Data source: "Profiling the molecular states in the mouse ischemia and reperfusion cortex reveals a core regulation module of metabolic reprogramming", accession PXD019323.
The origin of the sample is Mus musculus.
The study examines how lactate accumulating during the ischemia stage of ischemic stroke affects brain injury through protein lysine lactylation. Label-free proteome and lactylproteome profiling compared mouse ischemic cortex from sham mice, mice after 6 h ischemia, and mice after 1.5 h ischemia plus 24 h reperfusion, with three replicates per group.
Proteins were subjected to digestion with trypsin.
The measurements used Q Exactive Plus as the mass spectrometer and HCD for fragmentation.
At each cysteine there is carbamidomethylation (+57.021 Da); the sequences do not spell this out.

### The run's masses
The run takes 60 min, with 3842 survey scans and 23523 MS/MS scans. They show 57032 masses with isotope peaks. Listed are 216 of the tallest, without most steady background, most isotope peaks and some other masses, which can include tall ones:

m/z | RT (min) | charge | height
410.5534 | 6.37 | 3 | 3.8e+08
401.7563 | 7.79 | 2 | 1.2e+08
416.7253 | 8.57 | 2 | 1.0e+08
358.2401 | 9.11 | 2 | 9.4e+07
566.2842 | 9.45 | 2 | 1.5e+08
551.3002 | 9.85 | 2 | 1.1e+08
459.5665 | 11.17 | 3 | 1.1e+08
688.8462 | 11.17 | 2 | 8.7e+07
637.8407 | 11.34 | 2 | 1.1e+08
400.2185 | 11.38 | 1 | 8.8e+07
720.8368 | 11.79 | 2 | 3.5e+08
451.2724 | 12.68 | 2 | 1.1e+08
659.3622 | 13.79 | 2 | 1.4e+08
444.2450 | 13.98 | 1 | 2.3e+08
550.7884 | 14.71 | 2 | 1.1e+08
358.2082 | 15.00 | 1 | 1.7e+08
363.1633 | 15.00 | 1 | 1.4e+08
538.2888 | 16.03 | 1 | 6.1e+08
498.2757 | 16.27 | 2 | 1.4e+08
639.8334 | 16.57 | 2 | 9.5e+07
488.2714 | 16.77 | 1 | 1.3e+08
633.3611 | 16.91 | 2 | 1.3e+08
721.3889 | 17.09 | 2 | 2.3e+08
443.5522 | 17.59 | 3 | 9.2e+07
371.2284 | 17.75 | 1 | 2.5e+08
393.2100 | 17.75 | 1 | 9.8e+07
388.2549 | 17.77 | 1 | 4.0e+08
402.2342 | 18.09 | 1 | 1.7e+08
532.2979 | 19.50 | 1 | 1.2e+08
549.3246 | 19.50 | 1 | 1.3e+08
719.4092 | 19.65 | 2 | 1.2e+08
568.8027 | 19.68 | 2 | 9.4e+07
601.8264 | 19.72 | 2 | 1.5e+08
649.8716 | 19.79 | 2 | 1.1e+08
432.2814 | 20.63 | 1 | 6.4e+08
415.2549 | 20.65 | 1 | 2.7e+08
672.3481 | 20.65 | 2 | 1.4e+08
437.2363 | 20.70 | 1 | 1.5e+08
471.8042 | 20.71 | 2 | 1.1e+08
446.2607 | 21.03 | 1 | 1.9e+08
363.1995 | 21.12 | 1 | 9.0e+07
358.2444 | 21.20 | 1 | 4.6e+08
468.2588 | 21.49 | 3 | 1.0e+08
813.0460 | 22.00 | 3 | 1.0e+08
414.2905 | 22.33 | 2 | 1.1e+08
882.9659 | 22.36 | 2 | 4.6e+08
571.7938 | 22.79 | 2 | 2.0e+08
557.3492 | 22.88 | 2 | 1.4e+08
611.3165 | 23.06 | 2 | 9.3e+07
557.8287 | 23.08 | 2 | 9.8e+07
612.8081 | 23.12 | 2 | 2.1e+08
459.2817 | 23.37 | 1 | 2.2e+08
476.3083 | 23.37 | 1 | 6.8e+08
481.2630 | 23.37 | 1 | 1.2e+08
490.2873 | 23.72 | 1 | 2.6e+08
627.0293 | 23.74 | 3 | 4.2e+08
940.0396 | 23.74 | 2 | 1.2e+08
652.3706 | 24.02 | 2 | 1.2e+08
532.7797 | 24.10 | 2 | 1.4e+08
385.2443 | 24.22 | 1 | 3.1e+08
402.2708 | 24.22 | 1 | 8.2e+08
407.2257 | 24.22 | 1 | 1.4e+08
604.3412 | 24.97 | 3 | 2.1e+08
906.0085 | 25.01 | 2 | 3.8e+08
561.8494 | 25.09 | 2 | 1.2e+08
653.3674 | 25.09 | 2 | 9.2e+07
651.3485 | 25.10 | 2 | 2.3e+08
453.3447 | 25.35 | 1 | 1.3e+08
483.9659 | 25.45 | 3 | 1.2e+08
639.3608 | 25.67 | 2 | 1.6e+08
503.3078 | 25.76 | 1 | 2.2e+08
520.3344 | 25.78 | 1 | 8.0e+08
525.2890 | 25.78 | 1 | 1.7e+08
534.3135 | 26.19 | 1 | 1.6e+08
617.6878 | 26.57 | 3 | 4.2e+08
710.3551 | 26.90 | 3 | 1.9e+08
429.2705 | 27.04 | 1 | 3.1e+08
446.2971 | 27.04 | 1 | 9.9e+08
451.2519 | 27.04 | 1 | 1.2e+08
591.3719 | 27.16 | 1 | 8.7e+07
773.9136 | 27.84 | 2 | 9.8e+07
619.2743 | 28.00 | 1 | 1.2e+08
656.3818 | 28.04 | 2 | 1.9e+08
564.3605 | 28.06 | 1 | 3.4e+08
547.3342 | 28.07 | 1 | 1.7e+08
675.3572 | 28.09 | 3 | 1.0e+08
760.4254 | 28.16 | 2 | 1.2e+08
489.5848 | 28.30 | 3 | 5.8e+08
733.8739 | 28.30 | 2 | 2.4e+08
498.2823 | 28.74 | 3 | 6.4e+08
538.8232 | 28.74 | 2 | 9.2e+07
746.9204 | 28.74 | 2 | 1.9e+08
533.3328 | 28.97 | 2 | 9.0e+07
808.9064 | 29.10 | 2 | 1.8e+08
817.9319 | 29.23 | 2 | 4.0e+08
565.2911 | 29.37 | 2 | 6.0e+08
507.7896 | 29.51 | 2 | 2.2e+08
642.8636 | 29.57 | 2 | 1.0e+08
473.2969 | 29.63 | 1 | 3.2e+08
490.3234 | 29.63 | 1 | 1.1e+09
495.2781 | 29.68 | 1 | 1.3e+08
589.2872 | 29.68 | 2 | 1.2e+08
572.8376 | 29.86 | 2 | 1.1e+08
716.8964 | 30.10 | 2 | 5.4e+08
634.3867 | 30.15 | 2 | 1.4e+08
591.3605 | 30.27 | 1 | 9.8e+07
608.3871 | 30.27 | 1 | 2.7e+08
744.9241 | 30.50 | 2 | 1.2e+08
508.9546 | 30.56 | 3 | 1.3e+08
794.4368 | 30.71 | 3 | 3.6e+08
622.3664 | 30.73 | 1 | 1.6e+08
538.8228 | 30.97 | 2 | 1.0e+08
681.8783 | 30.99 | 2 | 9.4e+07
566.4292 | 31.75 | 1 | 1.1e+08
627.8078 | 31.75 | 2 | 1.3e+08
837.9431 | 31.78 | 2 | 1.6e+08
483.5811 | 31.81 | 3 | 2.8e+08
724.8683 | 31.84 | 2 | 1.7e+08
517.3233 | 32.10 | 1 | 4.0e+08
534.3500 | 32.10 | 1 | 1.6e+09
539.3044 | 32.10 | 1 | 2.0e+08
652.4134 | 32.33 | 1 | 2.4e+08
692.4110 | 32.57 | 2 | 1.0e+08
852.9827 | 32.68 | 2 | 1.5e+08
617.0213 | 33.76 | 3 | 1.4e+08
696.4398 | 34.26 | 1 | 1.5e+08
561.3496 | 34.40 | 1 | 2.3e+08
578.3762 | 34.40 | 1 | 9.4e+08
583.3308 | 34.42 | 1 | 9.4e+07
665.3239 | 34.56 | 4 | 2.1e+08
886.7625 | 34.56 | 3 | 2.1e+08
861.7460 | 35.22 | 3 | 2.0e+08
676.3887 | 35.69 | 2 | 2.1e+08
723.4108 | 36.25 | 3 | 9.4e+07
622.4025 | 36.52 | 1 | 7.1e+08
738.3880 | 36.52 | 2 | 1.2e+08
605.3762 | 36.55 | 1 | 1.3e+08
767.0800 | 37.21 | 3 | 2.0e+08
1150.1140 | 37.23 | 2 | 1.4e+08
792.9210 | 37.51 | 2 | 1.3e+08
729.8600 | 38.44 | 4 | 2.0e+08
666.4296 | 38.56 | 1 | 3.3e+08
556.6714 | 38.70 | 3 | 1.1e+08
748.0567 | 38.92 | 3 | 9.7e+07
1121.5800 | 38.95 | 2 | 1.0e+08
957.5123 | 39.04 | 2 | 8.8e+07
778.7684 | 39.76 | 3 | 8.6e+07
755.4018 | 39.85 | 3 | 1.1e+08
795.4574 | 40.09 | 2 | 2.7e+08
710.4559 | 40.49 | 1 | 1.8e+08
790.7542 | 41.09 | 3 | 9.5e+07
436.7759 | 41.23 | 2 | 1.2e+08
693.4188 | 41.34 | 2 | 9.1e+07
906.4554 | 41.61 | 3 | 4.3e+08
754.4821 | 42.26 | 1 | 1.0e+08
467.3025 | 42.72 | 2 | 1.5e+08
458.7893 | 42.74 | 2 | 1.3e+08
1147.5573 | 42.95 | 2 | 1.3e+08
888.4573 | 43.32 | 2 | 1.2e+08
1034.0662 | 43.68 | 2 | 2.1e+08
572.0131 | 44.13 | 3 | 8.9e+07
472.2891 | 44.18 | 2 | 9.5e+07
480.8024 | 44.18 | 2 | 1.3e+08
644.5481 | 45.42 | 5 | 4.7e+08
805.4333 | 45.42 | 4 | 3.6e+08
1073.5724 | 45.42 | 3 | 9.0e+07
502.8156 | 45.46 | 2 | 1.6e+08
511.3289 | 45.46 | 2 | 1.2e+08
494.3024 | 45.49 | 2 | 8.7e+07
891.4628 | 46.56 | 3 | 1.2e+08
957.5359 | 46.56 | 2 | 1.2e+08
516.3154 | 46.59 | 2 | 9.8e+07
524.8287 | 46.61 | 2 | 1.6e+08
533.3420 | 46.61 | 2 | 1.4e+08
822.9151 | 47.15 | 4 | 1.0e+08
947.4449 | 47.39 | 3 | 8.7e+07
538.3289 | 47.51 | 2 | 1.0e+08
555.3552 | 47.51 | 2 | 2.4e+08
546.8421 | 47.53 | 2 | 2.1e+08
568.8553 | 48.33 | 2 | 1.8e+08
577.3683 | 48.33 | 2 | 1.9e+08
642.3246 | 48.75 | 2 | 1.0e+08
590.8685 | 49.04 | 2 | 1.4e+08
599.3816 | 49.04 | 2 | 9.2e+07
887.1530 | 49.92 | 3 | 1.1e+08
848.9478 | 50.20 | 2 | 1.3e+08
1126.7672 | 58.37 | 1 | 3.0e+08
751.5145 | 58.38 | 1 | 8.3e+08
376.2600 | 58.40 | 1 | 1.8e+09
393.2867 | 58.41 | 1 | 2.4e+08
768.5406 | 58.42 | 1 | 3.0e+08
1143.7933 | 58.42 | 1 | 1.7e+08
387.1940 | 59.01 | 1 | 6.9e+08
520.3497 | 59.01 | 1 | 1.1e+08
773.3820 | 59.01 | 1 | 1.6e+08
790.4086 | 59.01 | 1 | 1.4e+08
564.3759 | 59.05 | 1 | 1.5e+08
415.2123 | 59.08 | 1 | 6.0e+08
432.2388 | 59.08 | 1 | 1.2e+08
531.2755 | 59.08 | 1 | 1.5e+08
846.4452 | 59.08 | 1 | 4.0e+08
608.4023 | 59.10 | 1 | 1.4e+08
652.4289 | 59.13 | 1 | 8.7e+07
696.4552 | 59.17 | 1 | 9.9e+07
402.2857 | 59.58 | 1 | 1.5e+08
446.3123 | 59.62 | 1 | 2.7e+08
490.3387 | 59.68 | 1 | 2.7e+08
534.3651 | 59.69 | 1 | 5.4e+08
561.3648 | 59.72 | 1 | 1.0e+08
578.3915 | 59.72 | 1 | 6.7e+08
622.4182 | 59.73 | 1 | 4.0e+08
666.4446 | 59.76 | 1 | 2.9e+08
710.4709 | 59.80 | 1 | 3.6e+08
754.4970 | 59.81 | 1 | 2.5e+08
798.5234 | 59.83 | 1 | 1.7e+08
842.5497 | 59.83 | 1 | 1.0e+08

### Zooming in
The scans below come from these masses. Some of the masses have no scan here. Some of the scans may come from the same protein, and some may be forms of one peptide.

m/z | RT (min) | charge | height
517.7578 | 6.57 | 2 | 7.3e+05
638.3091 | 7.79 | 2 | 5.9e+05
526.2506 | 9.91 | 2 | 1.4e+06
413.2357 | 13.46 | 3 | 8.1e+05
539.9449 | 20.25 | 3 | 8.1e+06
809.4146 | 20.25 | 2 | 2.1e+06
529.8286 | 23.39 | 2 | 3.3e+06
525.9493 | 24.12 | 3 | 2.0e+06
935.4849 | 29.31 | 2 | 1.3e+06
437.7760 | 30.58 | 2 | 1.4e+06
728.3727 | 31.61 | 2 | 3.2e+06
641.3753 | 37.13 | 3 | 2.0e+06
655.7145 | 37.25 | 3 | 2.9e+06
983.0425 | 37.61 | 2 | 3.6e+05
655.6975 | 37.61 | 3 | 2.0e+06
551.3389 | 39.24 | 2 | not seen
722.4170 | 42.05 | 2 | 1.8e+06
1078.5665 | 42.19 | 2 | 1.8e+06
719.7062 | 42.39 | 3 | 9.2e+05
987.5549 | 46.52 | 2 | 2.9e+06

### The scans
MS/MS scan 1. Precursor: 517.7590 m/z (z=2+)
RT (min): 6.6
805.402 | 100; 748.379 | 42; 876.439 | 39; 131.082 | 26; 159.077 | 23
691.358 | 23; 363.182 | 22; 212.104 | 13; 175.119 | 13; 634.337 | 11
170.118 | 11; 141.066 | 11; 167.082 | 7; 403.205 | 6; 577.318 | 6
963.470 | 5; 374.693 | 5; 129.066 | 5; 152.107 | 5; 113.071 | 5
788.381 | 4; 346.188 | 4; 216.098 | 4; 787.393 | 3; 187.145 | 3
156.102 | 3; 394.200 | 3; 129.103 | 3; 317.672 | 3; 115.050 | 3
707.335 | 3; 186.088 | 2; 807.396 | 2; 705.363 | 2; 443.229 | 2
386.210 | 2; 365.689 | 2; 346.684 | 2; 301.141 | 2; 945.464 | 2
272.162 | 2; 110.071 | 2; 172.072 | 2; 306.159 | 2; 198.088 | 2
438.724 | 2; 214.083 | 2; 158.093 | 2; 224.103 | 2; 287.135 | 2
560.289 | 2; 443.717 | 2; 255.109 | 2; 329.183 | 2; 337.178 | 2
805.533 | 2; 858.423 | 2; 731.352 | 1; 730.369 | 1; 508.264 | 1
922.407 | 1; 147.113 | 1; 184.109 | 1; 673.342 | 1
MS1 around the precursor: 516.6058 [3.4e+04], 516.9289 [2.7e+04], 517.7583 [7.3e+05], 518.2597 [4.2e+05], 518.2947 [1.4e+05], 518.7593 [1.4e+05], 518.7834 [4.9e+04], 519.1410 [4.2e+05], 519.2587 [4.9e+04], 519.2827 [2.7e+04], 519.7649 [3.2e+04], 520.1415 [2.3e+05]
Peak assignments: 115.050 -> int(GG); 129.066 -> int(AG); 131.082 -> a2; 141.066 -> b2-H2O; 158.093 -> y1-NH3; 159.077 -> b2; 172.072 -> int(GGG); 175.119 -> y1; 186.088 -> int(AGG); 198.088 -> int(SAG-H2O); 212.104 -> b3-H2O; 216.098 -> int(SAG); 272.162 -> int(GK[+86.0368]); 287.135 -> b4; 306.159 -> y2; 317.672 -> y5^2; 329.183 -> int(GGK[+86.0368]); 363.182 -> y3; 374.693 -> y7^2; 403.205 -> y8^2; 438.724 -> y9^2; 560.289 -> y4-NH3; 577.318 -> y4; 634.337 -> y5; 691.358 -> y6; 731.352 -> y7-NH3; 748.379 -> y7; 788.381 -> y8-NH3; 805.402 -> y8; 876.439 -> y9; 945.464 -> y10-H2O; 963.470 -> y10
Sequence: ASAGGGGK[+86.0368]GMR (prob. 90%)
Source protein: Propionyl-CoA carboxylase alpha chain, mitochondrial (Pcca, Q91ZA3)

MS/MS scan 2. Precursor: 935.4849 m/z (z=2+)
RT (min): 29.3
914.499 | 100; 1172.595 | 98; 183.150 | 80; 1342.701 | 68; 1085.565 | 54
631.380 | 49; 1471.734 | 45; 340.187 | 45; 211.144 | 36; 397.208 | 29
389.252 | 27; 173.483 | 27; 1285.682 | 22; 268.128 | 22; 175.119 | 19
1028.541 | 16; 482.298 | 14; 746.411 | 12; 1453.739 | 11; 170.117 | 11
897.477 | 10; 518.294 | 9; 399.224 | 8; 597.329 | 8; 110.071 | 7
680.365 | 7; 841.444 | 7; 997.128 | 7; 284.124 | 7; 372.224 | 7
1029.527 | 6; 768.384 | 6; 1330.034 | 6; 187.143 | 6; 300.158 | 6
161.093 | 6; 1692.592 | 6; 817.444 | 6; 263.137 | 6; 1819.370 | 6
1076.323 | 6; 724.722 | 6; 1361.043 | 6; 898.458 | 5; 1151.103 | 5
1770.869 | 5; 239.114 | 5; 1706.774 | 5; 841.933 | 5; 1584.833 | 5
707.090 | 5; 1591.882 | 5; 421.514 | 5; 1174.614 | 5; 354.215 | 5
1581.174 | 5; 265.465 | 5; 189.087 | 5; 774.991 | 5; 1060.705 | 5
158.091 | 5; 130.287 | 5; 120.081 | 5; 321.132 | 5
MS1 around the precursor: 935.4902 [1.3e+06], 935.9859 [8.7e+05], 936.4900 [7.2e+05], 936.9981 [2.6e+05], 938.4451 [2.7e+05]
Peak assignments: 158.091 -> y1-NH3; 161.093 -> a2; 175.119 -> y1; 183.150 -> int(PI-CO); 189.087 -> b2; 211.144 -> int(PI); 268.128 -> b3-H2O; 284.124 -> int(PAD); 300.158 -> int(IEG); 340.187 -> int(PIE); 372.224 -> y2-NH3; 389.252 -> y2; 397.208 -> int(PIEG); 399.224 -> b4; 518.294 -> y3; 597.329 -> int(PIEGLS); 631.380 -> y4; 680.365 -> b7-H2O; 746.411 -> y5; 817.444 -> y6; 841.444 -> y15^2; 897.477 -> y7-NH3; 914.499 -> y7; 1028.541 -> y8; 1085.565 -> y9; 1172.595 -> y10; 1285.682 -> y11; 1342.701 -> y12; 1453.739 -> y13-H2O; 1471.734 -> y13; 1584.833 -> y14
Sequence: TSPIEGLSGNPADLEK[+86.0368]R (prob. 90%)
Source protein: Plasma membrane calcium-transporting ATPase 4 (Atp2b4, Q6Q477)

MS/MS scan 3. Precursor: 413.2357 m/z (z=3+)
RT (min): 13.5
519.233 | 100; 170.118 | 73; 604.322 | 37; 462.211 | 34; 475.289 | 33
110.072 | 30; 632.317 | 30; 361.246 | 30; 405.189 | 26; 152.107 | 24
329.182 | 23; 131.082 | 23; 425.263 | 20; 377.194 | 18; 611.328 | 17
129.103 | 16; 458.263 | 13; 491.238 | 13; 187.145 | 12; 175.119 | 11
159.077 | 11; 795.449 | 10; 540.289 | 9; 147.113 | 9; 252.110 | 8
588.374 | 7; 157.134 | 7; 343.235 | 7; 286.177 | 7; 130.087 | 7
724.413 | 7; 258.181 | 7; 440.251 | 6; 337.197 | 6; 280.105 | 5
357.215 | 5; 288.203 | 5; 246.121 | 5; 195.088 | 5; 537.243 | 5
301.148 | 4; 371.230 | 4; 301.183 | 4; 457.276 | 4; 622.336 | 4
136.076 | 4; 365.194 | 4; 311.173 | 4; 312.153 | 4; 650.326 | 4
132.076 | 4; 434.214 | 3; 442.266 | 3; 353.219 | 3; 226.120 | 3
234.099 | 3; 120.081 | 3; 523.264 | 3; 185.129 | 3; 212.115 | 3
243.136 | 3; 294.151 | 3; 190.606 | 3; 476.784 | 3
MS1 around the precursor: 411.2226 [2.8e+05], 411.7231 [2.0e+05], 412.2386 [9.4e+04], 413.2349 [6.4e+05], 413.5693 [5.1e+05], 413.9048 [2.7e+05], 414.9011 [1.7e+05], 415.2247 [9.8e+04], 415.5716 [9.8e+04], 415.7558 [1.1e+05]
Peak assignments: 110.072 -> Imm-H; 129.103 -> y1-H2O; 130.087 -> y1-NH3; 147.113 -> y1; 159.077 -> a2; 195.088 -> int(HG); 252.110 -> int(HGG); 286.177 -> y4-NH3^2; 329.182 -> int(NK[+86.0368]); 343.235 -> y2-H2O; 361.246 -> y2; 365.194 -> int(HGGL); 371.230 -> y6-NH3^2; 405.189 -> b4-H2O; 442.266 -> int(INK[+86.0368]); 457.276 -> y3-H2O; 458.263 -> y3-NH3; 462.211 -> b5-H2O; 475.289 -> y3; 476.784 -> y8^2; 519.233 -> b6-H2O; 537.243 -> b6; 588.374 -> y4; 622.336 -> a7; 632.317 -> b7-H2O; 650.326 -> b7
Sequence: EGVHGGLINK[+86.0368]K (prob. 90%)
Source protein: Profilin-1 (Pfn1, P62962)

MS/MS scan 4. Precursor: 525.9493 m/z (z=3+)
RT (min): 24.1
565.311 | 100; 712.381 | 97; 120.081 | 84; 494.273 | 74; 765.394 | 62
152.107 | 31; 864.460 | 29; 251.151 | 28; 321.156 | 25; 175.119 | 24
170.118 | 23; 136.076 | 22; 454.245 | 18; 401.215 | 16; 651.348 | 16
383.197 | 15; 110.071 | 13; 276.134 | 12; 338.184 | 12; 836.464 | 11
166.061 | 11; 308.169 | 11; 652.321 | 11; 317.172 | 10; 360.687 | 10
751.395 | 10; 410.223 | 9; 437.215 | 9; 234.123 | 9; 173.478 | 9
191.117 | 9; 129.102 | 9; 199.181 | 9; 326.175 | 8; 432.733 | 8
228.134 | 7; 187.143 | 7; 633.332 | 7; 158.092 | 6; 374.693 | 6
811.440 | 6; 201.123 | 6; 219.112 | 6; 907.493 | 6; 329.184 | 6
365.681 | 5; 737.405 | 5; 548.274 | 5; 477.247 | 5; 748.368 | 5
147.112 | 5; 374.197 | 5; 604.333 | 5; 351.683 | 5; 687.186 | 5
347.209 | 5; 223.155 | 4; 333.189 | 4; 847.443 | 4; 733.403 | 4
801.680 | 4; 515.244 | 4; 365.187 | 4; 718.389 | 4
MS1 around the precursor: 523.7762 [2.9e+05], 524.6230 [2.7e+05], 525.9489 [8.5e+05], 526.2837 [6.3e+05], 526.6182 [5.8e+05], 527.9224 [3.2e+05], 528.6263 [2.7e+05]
Peak assignments: 110.071 -> Imm-H; 120.081 -> Imm-F; 136.076 -> Imm-Y; 158.092 -> y1-NH3; 175.119 -> y1; 219.112 -> b4^2; 223.155 -> a2; 228.134 -> int(AGV); 251.151 -> b2; 276.134 -> int(FAG); 308.169 -> b3; 317.172 -> b5-H2O^2; 321.156 -> y2-NH3; 326.175 -> b5^2; 329.184 -> int(K[+86.0368]N); 338.184 -> y2; 374.197 -> b6-H2O^2; 383.197 -> b6^2; 432.733 -> b7^2; 437.215 -> b4; 477.247 -> y4-NH3; 494.273 -> y4; 515.244 -> int(GEK[+86.0368]N); 565.311 -> y5; 633.332 -> b5-H2O; 651.348 -> b5; 712.381 -> y6; 748.368 -> b6-NH3; 765.394 -> b6; 811.440 -> y7; 836.464 -> a7; 847.443 -> b7-NH3; 864.460 -> b7
Sequence: IHGEK[+86.0368]NVFAGVYR (prob. 90%)
Source protein: Plasma membrane calcium-transporting ATPase 4 (Atp2b4, Q6Q477)

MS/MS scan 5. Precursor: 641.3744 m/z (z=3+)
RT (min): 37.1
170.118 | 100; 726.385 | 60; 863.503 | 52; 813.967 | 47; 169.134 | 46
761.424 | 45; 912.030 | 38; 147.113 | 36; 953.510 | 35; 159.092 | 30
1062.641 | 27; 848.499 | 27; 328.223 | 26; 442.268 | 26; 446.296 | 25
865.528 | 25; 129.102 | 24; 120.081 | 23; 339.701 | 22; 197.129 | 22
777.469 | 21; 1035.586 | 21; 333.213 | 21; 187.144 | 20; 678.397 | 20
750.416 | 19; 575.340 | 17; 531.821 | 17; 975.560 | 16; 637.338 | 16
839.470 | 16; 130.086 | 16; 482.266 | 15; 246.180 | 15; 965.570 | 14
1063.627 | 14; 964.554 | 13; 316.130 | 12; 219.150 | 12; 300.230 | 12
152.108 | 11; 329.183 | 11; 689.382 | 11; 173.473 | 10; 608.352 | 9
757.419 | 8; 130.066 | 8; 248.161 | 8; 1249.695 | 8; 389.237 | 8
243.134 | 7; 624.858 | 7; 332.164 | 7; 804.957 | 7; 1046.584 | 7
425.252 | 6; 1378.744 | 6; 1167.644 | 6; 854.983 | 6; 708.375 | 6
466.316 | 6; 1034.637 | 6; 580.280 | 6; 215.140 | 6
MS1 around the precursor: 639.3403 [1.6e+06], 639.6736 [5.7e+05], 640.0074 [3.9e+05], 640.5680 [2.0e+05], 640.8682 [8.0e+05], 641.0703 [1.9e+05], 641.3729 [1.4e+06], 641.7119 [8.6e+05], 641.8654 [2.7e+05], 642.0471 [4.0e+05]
Peak assignments: 129.102 -> y1-H2O; 130.086 -> y1-NH3; 147.113 -> y1; 159.092 -> Imm-W; 169.134 -> a2; 197.129 -> b2; 215.140 -> y4-NH3^2; 246.180 -> y2; 333.213 -> y3; 389.237 -> b7^2; 446.296 -> y4; 466.316 -> int(PVIR); 575.340 -> y5; 608.352 -> y15^3; 678.397 -> int(PVIRPD); 757.419 -> y12^2; 761.424 -> y6; 777.469 -> b7; 804.957 -> y13-H2O^2; 813.967 -> y13^2; 854.983 -> y14-NH3^2; 863.503 -> y14^2; 912.030 -> y15^2; 975.560 -> y7; 1046.584 -> y8
Sequence: VPVIRPDVAK[+86.0368]WELSVK (prob. 90%)
Source protein: Propionyl-CoA carboxylase alpha chain, mitochondrial (Pcca, Q91ZA3)

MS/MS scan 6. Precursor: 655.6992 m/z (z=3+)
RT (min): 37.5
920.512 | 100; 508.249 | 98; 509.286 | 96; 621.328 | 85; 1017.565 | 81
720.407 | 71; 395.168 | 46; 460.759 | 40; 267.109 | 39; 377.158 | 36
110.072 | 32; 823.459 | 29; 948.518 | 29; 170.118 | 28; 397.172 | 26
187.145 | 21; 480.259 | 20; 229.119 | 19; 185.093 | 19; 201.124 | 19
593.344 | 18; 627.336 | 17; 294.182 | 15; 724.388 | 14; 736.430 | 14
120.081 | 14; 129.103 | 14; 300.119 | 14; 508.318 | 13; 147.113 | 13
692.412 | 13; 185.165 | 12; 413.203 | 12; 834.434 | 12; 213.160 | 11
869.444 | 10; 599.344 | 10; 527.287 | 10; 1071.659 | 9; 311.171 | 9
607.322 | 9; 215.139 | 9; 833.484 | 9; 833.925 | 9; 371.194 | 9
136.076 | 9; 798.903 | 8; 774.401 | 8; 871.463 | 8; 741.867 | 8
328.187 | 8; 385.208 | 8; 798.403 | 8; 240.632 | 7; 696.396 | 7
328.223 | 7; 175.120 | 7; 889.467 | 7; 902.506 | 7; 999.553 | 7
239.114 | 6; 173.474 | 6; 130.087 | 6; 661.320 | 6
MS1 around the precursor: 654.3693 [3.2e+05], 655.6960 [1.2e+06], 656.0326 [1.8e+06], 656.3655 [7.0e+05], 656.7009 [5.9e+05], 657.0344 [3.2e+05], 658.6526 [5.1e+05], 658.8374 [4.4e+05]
Peak assignments: 110.072 -> Imm-H; 120.081 -> Imm-F; 129.103 -> y1-H2O; 130.087 -> y1-NH3; 147.113 -> y1; 185.093 -> int(PS); 185.165 -> int(LV-CO); 201.124 -> int(LD-CO); 213.160 -> int(LV); 229.119 -> int(LD); 239.114 -> a2; 267.109 -> b2; 294.182 -> y2; 300.119 -> int(PSD); 311.171 -> b5^2; 328.187 -> int(VLD); 328.223 -> int(LK[+86.0368]); 371.194 -> int(EQI); 377.158 -> b3-H2O; 395.168 -> b3; 397.172 -> int(DPPS); 413.203 -> int(PSDL); 460.759 -> y7^2; 480.259 -> a4; 508.249 -> b4; 508.318 -> y3; 509.286 -> y8^2; 627.336 -> int(PSDLK[+86.0368]); 692.412 -> a6; 720.407 -> b6; 724.388 -> int(PPSDLK[+86.0368]); 736.430 -> y5; 774.401 -> int(PSDLK[+86.0368]F); 823.459 -> y6; 833.484 -> b7; 902.506 -> y7-H2O; 920.512 -> y7; 948.518 -> b8; 999.553 -> y8-H2O; 1017.565 -> y8
Sequence: HEQILVLDPPSDLK[+86.0368]FK (prob. 90%)
Source protein: Vesicle-associated membrane protein-associated protein A (Vapa, Q9WV55)

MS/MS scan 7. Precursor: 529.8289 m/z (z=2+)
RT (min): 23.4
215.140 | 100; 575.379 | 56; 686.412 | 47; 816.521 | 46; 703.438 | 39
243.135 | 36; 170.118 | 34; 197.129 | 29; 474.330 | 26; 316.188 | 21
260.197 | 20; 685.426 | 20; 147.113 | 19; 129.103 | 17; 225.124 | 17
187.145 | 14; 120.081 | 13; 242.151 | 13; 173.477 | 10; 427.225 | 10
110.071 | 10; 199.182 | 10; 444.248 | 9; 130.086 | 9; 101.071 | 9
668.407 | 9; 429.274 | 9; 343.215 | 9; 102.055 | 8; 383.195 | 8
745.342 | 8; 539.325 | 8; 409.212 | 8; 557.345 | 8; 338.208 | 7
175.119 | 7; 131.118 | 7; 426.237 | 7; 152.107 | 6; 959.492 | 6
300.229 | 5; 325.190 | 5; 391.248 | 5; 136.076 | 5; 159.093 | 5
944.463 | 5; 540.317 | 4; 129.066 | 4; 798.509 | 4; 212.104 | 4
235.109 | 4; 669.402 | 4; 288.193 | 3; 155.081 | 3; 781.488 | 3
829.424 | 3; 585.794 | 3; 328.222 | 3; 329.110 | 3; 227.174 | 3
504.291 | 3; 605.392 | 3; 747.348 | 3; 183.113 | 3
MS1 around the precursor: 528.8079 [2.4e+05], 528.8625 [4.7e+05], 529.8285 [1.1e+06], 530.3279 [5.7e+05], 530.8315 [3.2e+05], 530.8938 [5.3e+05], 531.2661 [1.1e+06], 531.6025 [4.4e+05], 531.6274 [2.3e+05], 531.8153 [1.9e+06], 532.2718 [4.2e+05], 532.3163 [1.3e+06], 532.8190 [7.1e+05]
Peak assignments: 101.071 -> Imm-Q; 102.055 -> a1; 129.103 -> y1-H2O; 130.086 -> y1-NH3; 147.113 -> y1; 215.140 -> a2; 225.124 -> b2-H2O; 242.151 -> int(LQ); 243.135 -> b2; 260.197 -> y2; 288.193 -> y4^2; 316.188 -> int(TK[+86.0368]); 328.222 -> a3; 338.208 -> b3-H2O; 343.215 -> y5-H2O^2; 426.237 -> int(QTK[+86.0368]-H2O); 429.274 -> int(TK[+86.0368]L); 444.248 -> int(QTK[+86.0368]); 474.330 -> y3; 575.379 -> y4; 685.426 -> y5-H2O; 686.412 -> y5-NH3; 703.438 -> y5; 798.509 -> y6-H2O; 816.521 -> y6
Sequence: ELLQTK[+86.0368]LK (prob. 90%)
Source protein: Fatty acid CoA ligase Acsl3 (Acsl3, Q9CZW4)

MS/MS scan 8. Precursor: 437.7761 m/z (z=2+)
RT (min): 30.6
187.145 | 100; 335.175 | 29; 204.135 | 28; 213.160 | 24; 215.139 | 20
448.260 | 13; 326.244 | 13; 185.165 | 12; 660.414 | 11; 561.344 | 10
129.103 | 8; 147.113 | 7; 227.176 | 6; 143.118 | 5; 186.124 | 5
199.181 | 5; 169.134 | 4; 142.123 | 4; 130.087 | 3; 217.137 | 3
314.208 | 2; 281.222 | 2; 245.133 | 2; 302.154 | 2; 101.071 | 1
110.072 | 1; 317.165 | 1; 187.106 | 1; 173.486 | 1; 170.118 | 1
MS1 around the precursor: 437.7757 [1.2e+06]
Peak assignments: 129.103 -> y1-H2O; 130.087 -> y1-NH3; 147.113 -> y1; 185.165 -> int(LV-CO); 186.124 -> y2-H2O; 187.106 -> y2-NH3; 187.145 -> a2; 199.181 -> int(LL-CO); 204.135 -> y2; 213.160 -> int(LV); 215.139 -> b2; 217.137 -> int(LM-CO); 227.176 -> int(LL); 245.133 -> int(LM); 302.154 -> int(LMG); 314.208 -> b3; 317.165 -> y3-H2O; 326.244 -> int(LVL); 335.175 -> y3; 448.260 -> y4; 561.344 -> y5; 660.414 -> y6
Sequence: TLVLLMGK (prob. 99%)
Source protein: Profilin-1 (Pfn1, P62962)

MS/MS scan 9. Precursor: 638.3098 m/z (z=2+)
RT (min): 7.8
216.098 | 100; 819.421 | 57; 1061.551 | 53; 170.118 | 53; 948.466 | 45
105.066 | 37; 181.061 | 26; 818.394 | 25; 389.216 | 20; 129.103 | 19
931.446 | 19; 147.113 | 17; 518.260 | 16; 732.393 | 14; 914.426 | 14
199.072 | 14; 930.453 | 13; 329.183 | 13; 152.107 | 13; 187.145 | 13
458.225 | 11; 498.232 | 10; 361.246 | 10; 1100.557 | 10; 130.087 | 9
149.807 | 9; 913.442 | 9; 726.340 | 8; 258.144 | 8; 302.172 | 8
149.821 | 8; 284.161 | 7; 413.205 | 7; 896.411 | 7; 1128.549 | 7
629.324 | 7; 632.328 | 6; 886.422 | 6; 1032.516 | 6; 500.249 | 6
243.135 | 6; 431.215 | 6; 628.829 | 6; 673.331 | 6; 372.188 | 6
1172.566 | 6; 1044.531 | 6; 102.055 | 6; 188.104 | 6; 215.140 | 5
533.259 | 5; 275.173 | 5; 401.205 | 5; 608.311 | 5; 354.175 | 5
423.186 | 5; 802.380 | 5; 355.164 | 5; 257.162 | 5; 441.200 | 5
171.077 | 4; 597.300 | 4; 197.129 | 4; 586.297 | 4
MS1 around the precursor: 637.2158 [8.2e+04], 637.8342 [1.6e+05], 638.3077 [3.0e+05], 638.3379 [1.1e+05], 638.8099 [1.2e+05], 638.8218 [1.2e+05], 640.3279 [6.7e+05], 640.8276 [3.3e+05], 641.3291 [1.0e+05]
Peak assignments: 102.055 -> Imm-E; 129.103 -> y1-H2O; 130.087 -> y1-NH3; 147.113 -> y1; 216.098 -> a2; 258.144 -> y2-H2O; 372.188 -> b6^2; 401.205 -> int(EK[+86.0368]G); 441.200 -> b3-NH3; 458.225 -> b3; 533.259 -> y4; 632.328 -> y5; 726.340 -> b6-NH3; 818.394 -> y7
Sequence: NEK[+86.0368]GEVEQEK (prob. 75%)
Source protein: Plasma membrane calcium-transporting ATPase 4 (Atp2b4, Q6Q477), if the peptide is right

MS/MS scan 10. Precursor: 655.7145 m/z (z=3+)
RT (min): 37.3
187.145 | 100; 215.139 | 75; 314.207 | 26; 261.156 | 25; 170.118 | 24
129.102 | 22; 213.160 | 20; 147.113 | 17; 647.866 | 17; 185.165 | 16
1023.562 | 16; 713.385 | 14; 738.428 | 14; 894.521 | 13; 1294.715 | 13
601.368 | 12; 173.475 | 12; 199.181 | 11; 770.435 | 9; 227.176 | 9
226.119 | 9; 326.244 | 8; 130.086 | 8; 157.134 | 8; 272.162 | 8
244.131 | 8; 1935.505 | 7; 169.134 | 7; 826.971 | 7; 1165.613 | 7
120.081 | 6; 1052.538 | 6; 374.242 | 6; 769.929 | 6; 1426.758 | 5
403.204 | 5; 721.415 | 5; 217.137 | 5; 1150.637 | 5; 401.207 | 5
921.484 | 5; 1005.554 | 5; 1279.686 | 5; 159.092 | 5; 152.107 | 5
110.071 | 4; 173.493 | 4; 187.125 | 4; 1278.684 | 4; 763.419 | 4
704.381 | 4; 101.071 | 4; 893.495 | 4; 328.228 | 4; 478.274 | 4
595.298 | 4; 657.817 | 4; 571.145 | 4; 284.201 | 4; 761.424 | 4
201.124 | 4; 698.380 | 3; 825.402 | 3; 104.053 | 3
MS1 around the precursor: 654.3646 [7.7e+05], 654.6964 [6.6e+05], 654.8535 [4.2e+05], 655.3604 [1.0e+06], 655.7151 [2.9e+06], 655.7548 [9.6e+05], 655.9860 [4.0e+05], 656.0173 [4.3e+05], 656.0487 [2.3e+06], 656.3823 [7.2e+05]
Compared with scan 8, this peptide measures about 1090.58 Da heavier. Recurring here: that scan's b2, b3 and y1. Shifted by that mass: that scan's y2 to 1294.715 (y12 here).
Peak assignments: 104.053 -> Imm-M; 110.071 -> Imm-H; 129.102 -> y1-H2O; 130.086 -> y1-NH3; 147.113 -> y1; 185.165 -> int(LV-CO); 187.145 -> a2; 199.181 -> int(LL-CO); 213.160 -> int(LV); 215.139 -> b2; 227.176 -> int(LL); 244.131 -> y2-NH3; 261.156 -> y2; 272.162 -> int(GK[+86.0368]); 314.207 -> b3; 326.244 -> int(LVL); 374.242 -> y3; 401.207 -> int(GK[+86.0368]E); 403.204 -> int(MGK[+86.0368]); 601.368 -> y6; 647.866 -> y12^2; 704.381 -> y13-H2O^2; 713.385 -> y13^2; 738.428 -> y7; 769.929 -> y14^2; 770.435 -> y14^2 isotope; 894.521 -> y9; 1005.554 -> y10-H2O; 1023.562 -> y10; 1294.715 -> y12
Sequence: TLVLLMGK[+86.0368]EGVHGGLINK (prob. 90%)
Source protein: Profilin-1 (Pfn1, P62962)

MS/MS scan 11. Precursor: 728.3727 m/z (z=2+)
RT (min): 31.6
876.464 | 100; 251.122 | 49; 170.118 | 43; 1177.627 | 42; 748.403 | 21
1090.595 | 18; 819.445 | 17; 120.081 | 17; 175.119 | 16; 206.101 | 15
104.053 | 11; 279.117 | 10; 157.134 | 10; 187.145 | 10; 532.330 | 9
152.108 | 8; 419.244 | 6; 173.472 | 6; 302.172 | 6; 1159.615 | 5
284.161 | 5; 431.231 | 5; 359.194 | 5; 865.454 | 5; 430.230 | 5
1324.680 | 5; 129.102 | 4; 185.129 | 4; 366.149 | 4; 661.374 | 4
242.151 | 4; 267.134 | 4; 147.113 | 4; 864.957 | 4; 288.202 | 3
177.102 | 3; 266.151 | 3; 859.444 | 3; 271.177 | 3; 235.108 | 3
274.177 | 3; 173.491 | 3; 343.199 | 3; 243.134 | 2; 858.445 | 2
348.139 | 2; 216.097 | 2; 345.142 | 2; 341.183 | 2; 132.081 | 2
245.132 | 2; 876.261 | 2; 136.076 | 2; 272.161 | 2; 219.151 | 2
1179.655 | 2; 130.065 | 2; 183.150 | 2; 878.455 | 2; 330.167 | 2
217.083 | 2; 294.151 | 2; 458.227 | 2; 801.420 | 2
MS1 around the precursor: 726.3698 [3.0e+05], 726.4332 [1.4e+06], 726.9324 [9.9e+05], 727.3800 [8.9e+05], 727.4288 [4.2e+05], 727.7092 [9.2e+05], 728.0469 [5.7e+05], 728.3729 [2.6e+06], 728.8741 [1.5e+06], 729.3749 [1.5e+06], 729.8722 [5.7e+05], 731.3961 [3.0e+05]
Peak assignments: 104.053 -> Imm-M; 120.081 -> Imm-F; 175.119 -> y1; 216.097 -> int(GAS); 217.083 -> int(SE); 235.108 -> int(FS); 243.134 -> int(EI); 245.132 -> int(IM); 251.122 -> a2; 271.177 -> y2-NH3; 272.161 -> int(K[+86.0368]G); 274.177 -> int(SK[+86.0368]-CO); 279.117 -> b2; 284.161 -> int(SK[+86.0368]-H2O); 288.202 -> y2; 302.172 -> int(SK[+86.0368]); 330.167 -> int(SEI); 341.183 -> int(SK[+86.0368]G-H2O); 343.199 -> int(K[+86.0368]GA); 345.142 -> int(GASE); 348.139 -> b3-H2O; 359.194 -> int(SK[+86.0368]G); 366.149 -> b3; 419.244 -> y3; 430.230 -> int(SK[+86.0368]GA); 532.330 -> y4; 661.374 -> y5; 748.403 -> y6; 819.445 -> y7; 858.445 -> y8-H2O; 859.444 -> y8-NH3; 876.464 -> y8; 1090.595 -> y9; 1159.615 -> y10-H2O; 1177.627 -> y10
Sequence: MFSK[+86.0368]GASEIMLR (prob. 90%)
Source protein: Plasma membrane calcium-transporting ATPase 4 (Atp2b4, Q6Q477)

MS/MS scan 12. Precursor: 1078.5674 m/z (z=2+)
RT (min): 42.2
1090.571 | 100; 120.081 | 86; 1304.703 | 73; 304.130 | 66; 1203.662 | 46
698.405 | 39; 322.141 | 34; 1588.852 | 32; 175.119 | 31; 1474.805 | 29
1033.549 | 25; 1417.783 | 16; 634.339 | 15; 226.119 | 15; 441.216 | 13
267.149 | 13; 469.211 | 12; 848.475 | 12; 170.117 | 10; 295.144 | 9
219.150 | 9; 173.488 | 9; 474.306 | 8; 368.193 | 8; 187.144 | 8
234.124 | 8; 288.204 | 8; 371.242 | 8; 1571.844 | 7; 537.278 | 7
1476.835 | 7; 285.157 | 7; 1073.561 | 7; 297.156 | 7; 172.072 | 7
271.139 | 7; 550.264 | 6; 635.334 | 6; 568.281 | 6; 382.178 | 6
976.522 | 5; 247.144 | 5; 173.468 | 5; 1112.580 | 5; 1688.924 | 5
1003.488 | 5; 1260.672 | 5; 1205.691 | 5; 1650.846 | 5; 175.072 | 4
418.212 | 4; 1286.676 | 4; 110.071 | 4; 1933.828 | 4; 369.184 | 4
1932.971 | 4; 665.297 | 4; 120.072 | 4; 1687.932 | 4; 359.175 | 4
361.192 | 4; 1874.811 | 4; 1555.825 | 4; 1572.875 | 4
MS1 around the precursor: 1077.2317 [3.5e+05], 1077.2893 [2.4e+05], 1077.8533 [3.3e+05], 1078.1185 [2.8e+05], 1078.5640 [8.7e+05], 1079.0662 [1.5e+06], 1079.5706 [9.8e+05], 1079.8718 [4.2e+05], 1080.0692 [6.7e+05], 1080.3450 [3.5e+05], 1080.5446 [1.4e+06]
Peak assignments: 120.081 -> Imm-F; 172.072 -> int(NG); 175.072 -> b2; 175.119 -> y1; 219.150 -> int(FV-CO); 247.144 -> int(FV); 267.149 -> int(FF-CO); 271.139 -> int(VNG); 285.157 -> int(NGL); 288.204 -> y2; 295.144 -> int(FF); 304.130 -> b3-H2O; 322.141 -> b3; 382.178 -> int(SFF); 418.212 -> int(FVNG); 441.216 -> a4; 469.211 -> b4; 474.306 -> y4; 537.278 -> y9-NH3^2; 550.264 -> b5-H2O; 568.281 -> b5; 634.339 -> y5; 665.297 -> b6-NH3; 848.475 -> y6; 976.522 -> y7; 1033.549 -> y8; 1073.561 -> y9-NH3; 1090.571 -> y9; 1203.662 -> y10; 1286.676 -> y11-H2O; 1304.703 -> y11; 1417.783 -> y12; 1474.805 -> y13; 1571.844 -> y14-NH3; 1588.852 -> y14; 1687.932 -> y15; 1688.924 -> y15 isotope
Sequence: SSFFVNGLTLGGQK[+86.0368]CSVIR (prob. 90%)
Source protein: Profilin-1 (Pfn1, P62962)

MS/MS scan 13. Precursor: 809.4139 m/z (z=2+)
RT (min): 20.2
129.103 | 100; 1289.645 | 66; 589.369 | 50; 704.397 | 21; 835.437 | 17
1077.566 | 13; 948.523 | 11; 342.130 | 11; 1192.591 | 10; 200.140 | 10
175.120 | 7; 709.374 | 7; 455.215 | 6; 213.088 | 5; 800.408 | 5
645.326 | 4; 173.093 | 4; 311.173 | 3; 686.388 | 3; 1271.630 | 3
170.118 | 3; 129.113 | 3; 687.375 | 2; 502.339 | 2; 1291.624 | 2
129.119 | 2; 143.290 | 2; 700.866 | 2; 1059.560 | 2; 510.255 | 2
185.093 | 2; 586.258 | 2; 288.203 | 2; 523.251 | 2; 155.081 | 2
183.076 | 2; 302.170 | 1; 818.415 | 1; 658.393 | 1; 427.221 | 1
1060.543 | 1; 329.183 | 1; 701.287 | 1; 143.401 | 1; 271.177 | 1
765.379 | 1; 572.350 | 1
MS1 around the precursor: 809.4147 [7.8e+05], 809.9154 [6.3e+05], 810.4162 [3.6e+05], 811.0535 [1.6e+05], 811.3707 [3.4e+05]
Peak assignments: 129.113 -> Imm-R; 173.093 -> a2; 175.120 -> y1; 183.076 -> b2-H2O; 185.093 -> int(PD-CO); 200.140 -> int(AK); 213.088 -> int(PD); 271.177 -> y2-NH3; 288.203 -> y2; 302.170 -> int(SK[+86.0368]); 311.173 -> b3-H2O; 329.183 -> b3; 342.130 -> int(PDE); 455.215 -> int(PDEL); 502.339 -> y3; 523.251 -> b5-H2O; 586.258 -> int(PDELM); 589.369 -> y4; 645.326 -> y10^2; 686.388 -> y5-H2O; 687.375 -> y5-NH3; 700.866 -> y11-NH3^2; 701.287 -> int(PDELMD); 704.397 -> y5; 709.374 -> y11^2; 765.379 -> b7-H2O; 800.408 -> p-H2O^2; 818.415 -> y6-NH3; 835.437 -> y6; 948.523 -> y7; 1059.560 -> y8-H2O; 1060.543 -> y8-NH3; 1077.566 -> y8; 1192.591 -> y9; 1271.630 -> y10-H2O; 1289.645 -> y10
Sequence: EAKPDELMDSK[+86.0368]LR (prob. 90%)
Source protein: Vesicle-associated membrane protein-associated protein A (Vapa, Q9WV55)

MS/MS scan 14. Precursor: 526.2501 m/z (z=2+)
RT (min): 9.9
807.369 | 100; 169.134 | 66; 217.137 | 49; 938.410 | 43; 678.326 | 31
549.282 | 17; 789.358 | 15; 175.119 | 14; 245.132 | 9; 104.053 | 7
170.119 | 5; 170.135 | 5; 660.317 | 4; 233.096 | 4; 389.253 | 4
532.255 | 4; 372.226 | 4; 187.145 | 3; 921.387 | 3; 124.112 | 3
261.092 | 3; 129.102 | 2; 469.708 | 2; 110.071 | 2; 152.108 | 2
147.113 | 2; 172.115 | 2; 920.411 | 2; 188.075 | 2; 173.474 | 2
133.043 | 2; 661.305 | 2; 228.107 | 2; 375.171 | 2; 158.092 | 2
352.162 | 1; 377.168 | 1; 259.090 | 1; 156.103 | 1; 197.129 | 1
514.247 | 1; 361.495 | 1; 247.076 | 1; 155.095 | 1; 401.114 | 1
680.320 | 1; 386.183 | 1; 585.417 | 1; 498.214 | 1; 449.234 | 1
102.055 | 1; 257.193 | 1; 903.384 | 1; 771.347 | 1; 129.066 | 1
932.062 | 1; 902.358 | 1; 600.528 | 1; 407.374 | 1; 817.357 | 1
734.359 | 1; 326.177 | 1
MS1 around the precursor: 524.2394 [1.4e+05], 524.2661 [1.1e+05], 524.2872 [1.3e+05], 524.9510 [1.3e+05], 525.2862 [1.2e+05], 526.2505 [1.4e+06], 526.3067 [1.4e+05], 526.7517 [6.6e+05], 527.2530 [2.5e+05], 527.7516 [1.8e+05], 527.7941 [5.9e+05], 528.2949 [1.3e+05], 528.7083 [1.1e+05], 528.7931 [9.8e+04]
Peak assignments: 102.055 -> Imm-E; 104.053 -> Imm-M; 133.043 -> Imm-C(cam); 158.092 -> y1-NH3; 175.119 -> y1; 217.137 -> a2; 233.096 -> int(ME-CO); 245.132 -> b2; 261.092 -> int(ME); 372.226 -> y2-NH3; 375.171 -> int(CK[+86.0368]); 389.253 -> y2; 469.708 -> y6^2; 532.255 -> y3-NH3; 549.282 -> y3; 660.317 -> y4-H2O; 661.305 -> y4-NH3; 678.326 -> y4; 789.358 -> y5-H2O; 807.369 -> y5; 921.387 -> y6-NH3; 938.410 -> y6
Sequence: LMEECK[+86.0368]R (prob. 90%)
Source protein: Vesicle-associated membrane protein-associated protein A (Vapa, Q9WV55)

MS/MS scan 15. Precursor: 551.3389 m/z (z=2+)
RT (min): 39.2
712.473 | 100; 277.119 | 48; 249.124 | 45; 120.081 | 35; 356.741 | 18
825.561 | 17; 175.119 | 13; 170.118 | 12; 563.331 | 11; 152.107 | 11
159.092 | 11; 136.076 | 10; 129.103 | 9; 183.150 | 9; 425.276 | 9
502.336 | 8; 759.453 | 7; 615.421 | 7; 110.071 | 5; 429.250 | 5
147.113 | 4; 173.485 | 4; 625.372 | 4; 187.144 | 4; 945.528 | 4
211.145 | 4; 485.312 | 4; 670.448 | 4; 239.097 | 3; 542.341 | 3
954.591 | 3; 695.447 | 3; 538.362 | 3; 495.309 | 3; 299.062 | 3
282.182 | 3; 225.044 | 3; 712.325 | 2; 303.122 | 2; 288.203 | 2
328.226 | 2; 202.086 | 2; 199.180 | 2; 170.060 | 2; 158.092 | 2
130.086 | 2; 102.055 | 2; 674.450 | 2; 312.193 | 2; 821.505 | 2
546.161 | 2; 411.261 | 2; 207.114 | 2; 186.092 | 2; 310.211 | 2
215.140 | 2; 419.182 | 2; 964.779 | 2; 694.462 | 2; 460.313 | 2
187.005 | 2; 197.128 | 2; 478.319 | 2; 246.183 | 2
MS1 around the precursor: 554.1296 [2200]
Peak assignments: 102.055 -> Imm-E; 120.081 -> Imm-F; 158.092 -> y1-NH3; 175.119 -> y1; 183.150 -> int(IP-CO); 211.145 -> int(IP); 249.124 -> a2; 277.119 -> b2; 288.203 -> y2; 328.226 -> int(LK[+86.0368]); 356.741 -> y5^2; 425.276 -> int(PLK[+86.0368]); 485.312 -> y3-NH3; 502.336 -> y3; 538.362 -> int(IPLK[+86.0368]); 615.421 -> y4; 695.447 -> y5-NH3; 712.473 -> y5; 825.561 -> y6; 954.591 -> y7
Sequence: FEIPLK[+86.0368]IR (prob. 90%)
Source protein: Fatty acid CoA ligase Acsl3 (Acsl3, Q9CZW4)

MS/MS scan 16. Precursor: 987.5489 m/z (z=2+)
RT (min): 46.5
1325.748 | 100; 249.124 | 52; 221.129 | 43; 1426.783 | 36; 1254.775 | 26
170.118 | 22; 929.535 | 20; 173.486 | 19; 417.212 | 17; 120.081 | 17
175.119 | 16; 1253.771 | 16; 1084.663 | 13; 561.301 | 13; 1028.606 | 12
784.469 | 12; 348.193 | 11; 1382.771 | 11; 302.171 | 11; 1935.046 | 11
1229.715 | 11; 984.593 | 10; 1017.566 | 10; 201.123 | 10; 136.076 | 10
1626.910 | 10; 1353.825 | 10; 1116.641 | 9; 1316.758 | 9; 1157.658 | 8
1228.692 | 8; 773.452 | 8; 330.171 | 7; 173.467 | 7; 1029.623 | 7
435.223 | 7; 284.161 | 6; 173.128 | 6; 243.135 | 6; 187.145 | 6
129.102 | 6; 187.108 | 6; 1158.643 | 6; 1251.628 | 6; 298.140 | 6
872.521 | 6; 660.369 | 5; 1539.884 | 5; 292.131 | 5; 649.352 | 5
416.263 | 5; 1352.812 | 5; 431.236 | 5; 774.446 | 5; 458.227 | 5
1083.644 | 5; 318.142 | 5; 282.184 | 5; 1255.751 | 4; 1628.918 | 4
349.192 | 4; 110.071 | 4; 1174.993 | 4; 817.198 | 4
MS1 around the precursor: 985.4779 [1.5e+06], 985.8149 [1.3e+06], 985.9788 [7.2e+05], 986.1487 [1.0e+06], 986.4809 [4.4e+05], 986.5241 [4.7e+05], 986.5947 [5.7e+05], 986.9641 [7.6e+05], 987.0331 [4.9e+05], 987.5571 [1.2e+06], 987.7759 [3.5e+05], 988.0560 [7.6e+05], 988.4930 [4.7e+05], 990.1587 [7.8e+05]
Peak assignments: 120.081 -> Imm-F; 173.128 -> int(SI-CO); 175.119 -> y1; 187.108 -> int(VS); 201.123 -> int(SI); 221.129 -> a2; 249.124 -> b2; 284.161 -> int(SIT-H2O); 298.140 -> int(PAE); 302.171 -> int(SIT); 348.193 -> b3; 417.212 -> b4-H2O; 435.223 -> b4; 561.301 -> y4; 649.352 -> b6; 660.369 -> y5; 773.452 -> y6; 872.521 -> y7; 929.535 -> y8; 1028.606 -> y9; 1157.658 -> y10; 1228.692 -> y11; 1325.748 -> y12; 1426.783 -> y13; 1539.884 -> y14; 1626.910 -> y15
Sequence: TFVSITPAEVGVLVGK[+86.0368]DR (prob. 90%)
Source protein: Profilin-1 (Pfn1, P62962)

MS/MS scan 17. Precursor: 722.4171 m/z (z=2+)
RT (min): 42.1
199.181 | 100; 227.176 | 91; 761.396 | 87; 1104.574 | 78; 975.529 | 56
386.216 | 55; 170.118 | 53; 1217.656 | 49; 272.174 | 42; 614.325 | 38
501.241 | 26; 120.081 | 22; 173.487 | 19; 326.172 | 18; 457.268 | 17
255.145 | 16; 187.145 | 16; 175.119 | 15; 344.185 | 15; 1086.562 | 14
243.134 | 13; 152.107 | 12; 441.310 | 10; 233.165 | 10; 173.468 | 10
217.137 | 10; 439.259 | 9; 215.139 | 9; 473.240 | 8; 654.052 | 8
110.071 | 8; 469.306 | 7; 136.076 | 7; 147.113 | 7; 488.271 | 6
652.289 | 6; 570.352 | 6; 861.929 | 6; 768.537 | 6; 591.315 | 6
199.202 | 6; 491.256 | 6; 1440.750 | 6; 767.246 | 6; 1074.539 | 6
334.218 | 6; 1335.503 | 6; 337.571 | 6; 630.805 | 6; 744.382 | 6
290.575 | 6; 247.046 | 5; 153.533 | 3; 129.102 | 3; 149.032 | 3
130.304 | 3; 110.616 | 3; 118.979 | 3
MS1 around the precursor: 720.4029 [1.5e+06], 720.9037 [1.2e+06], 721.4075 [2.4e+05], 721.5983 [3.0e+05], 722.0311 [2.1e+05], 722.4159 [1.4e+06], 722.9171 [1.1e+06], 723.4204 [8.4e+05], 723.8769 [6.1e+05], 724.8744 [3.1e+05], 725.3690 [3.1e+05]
Peak assignments: 120.081 -> Imm-F; 175.119 -> y1; 199.181 -> a2; 215.139 -> int(IE-CO); 227.176 -> b2; 243.134 -> int(IE); 255.145 -> y2-NH3; 272.174 -> y2; 326.172 -> int(EK[+86.0368]-H2O); 344.185 -> int(EK[+86.0368]); 386.216 -> y3; 439.259 -> int(IEK[+86.0368]-H2O); 441.310 -> a4; 457.268 -> int(IEK[+86.0368]); 469.306 -> b4; 488.271 -> y7^2; 501.241 -> y4; 570.352 -> int(LIEK[+86.0368]); 614.325 -> y5; 744.382 -> y6-NH3; 761.396 -> y6; 975.529 -> y7; 1086.562 -> y8-H2O; 1104.574 -> y8; 1217.656 -> y9
Sequence: LLIEK[+86.0368]FIDNPR (prob. 90%)
Source protein: Propionyl-CoA carboxylase alpha chain, mitochondrial (Pcca, Q91ZA3)

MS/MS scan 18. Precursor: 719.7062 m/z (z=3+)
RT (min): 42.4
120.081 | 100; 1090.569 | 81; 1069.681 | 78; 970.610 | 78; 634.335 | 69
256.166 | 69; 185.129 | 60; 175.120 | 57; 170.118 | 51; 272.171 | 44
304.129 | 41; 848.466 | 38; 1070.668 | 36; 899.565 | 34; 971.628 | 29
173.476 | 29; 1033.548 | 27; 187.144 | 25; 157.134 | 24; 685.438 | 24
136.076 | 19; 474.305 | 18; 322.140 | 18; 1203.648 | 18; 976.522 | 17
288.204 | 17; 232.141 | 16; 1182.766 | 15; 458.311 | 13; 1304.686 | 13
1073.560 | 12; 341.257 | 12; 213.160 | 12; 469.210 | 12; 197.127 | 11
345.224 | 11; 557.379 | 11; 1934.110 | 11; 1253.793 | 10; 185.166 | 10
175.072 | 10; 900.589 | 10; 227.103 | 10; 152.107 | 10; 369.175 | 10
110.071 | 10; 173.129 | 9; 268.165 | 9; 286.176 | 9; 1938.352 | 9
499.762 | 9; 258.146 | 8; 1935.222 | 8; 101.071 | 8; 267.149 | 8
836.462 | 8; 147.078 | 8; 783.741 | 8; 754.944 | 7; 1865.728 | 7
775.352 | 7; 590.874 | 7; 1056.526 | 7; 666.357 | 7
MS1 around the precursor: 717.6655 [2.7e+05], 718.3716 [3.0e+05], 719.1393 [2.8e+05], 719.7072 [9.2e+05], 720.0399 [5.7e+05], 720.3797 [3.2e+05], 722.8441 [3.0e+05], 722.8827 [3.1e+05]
Against scan 12, the neutral mass is about 0.98 Da heavier. Recurring here: scan 12's y4, y5, y6, y7, y8, y9, y10 and y11.
Peak assignments: 101.071 -> Imm-Q; 120.081 -> Imm-F; 147.078 -> a2; 175.072 -> b2; 175.120 -> y1; 288.204 -> y2; 304.129 -> b3-H2O; 322.140 -> b3; 469.210 -> b4; 474.305 -> y4; 634.335 -> y5; 848.466 -> y6; 976.522 -> y7; 1033.548 -> y8; 1090.569 -> y9; 1203.648 -> y10; 1304.686 -> y11
Sequence: SSFFVN[+0.9840]GLTLGGQK[+86.0368]CSVIR (prob. 90%)
Source protein: Profilin-1 (Pfn1, P62962)

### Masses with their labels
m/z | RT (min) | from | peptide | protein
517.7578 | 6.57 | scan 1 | ASAGGGGK[+86.0368]GMR | Pcca
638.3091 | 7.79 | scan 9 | NEK[+86.0368]GEVEQEK (uncertain) | Atp2b4, if the peptide is right
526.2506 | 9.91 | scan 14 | LMEECK[+86.0368]R | Vapa
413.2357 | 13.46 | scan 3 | EGVHGGLINK[+86.0368]K | Pfn1
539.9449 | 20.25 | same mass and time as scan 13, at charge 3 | EAKPDELMDSK[+86.0368]LR | Vapa
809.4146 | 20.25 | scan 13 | EAKPDELMDSK[+86.0368]LR | Vapa
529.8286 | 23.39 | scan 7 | ELLQTK[+86.0368]LK | Acsl3
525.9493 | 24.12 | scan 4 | IHGEK[+86.0368]NVFAGVYR | Atp2b4
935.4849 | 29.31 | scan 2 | TSPIEGLSGNPADLEK[+86.0368]R | Atp2b4
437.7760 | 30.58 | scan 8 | TLVLLMGK | Pfn1
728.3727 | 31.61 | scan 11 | MFSK[+86.0368]GASEIMLR | Atp2b4
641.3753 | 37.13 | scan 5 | VPVIRPDVAK[+86.0368]WELSVK | Pcca
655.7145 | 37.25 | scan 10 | TLVLLMGK[+86.0368]EGVHGGLINK | Pfn1
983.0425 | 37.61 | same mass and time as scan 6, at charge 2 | HEQILVLDPPSDLK[+86.0368]FK | Vapa
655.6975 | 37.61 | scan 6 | HEQILVLDPPSDLK[+86.0368]FK | Vapa
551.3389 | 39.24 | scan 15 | FEIPLK[+86.0368]IR | Acsl3
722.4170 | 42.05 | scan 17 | LLIEK[+86.0368]FIDNPR | Pcca
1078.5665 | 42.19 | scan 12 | SSFFVNGLTLGGQK[+86.0368]CSVIR | Pfn1
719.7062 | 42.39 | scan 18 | SSFFVN[+0.9840]GLTLGGQK[+86.0368]CSVIR | Pfn1
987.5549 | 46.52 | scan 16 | TFVSITPAEVGVLVGK[+86.0368]DR | Pfn1

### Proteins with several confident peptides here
- Scans 1, 5 and 17: 3 peptides of Propionyl-CoA carboxylase alpha chain, mitochondrial (Pcca, Q91ZA3). These scans cover residues 216-226, 254-264 and 545-560 of its 724 residues.
- Scans 2, 4 and 11: 3 peptides of Plasma membrane calcium-transporting ATPase 4 (Atp2b4, Q6Q477). These scans cover residues 60-76, 589-600 and 982-994 of its 1205 residues. Scan 9 may belong here too.
- Scans 3, 8, 10, 12, 16 and 18: 5 peptides of Profilin-1 (Pfn1, P62962). These scans cover residues 39-75 and 109-127 of its 140 residues.
- Scans 6, 13 and 14: 3 peptides of Vesicle-associated membrane protein-associated protein A (Vapa, Q9WV55). These scans cover residues 11-26, 115-127 and 175-181 of its 249 residues.
- Scans 7 and 15: 2 peptides of Fatty acid CoA ligase Acsl3 (Acsl3, Q9CZW4). These scans cover residues 215-222 and 674-681 of its 720 residues.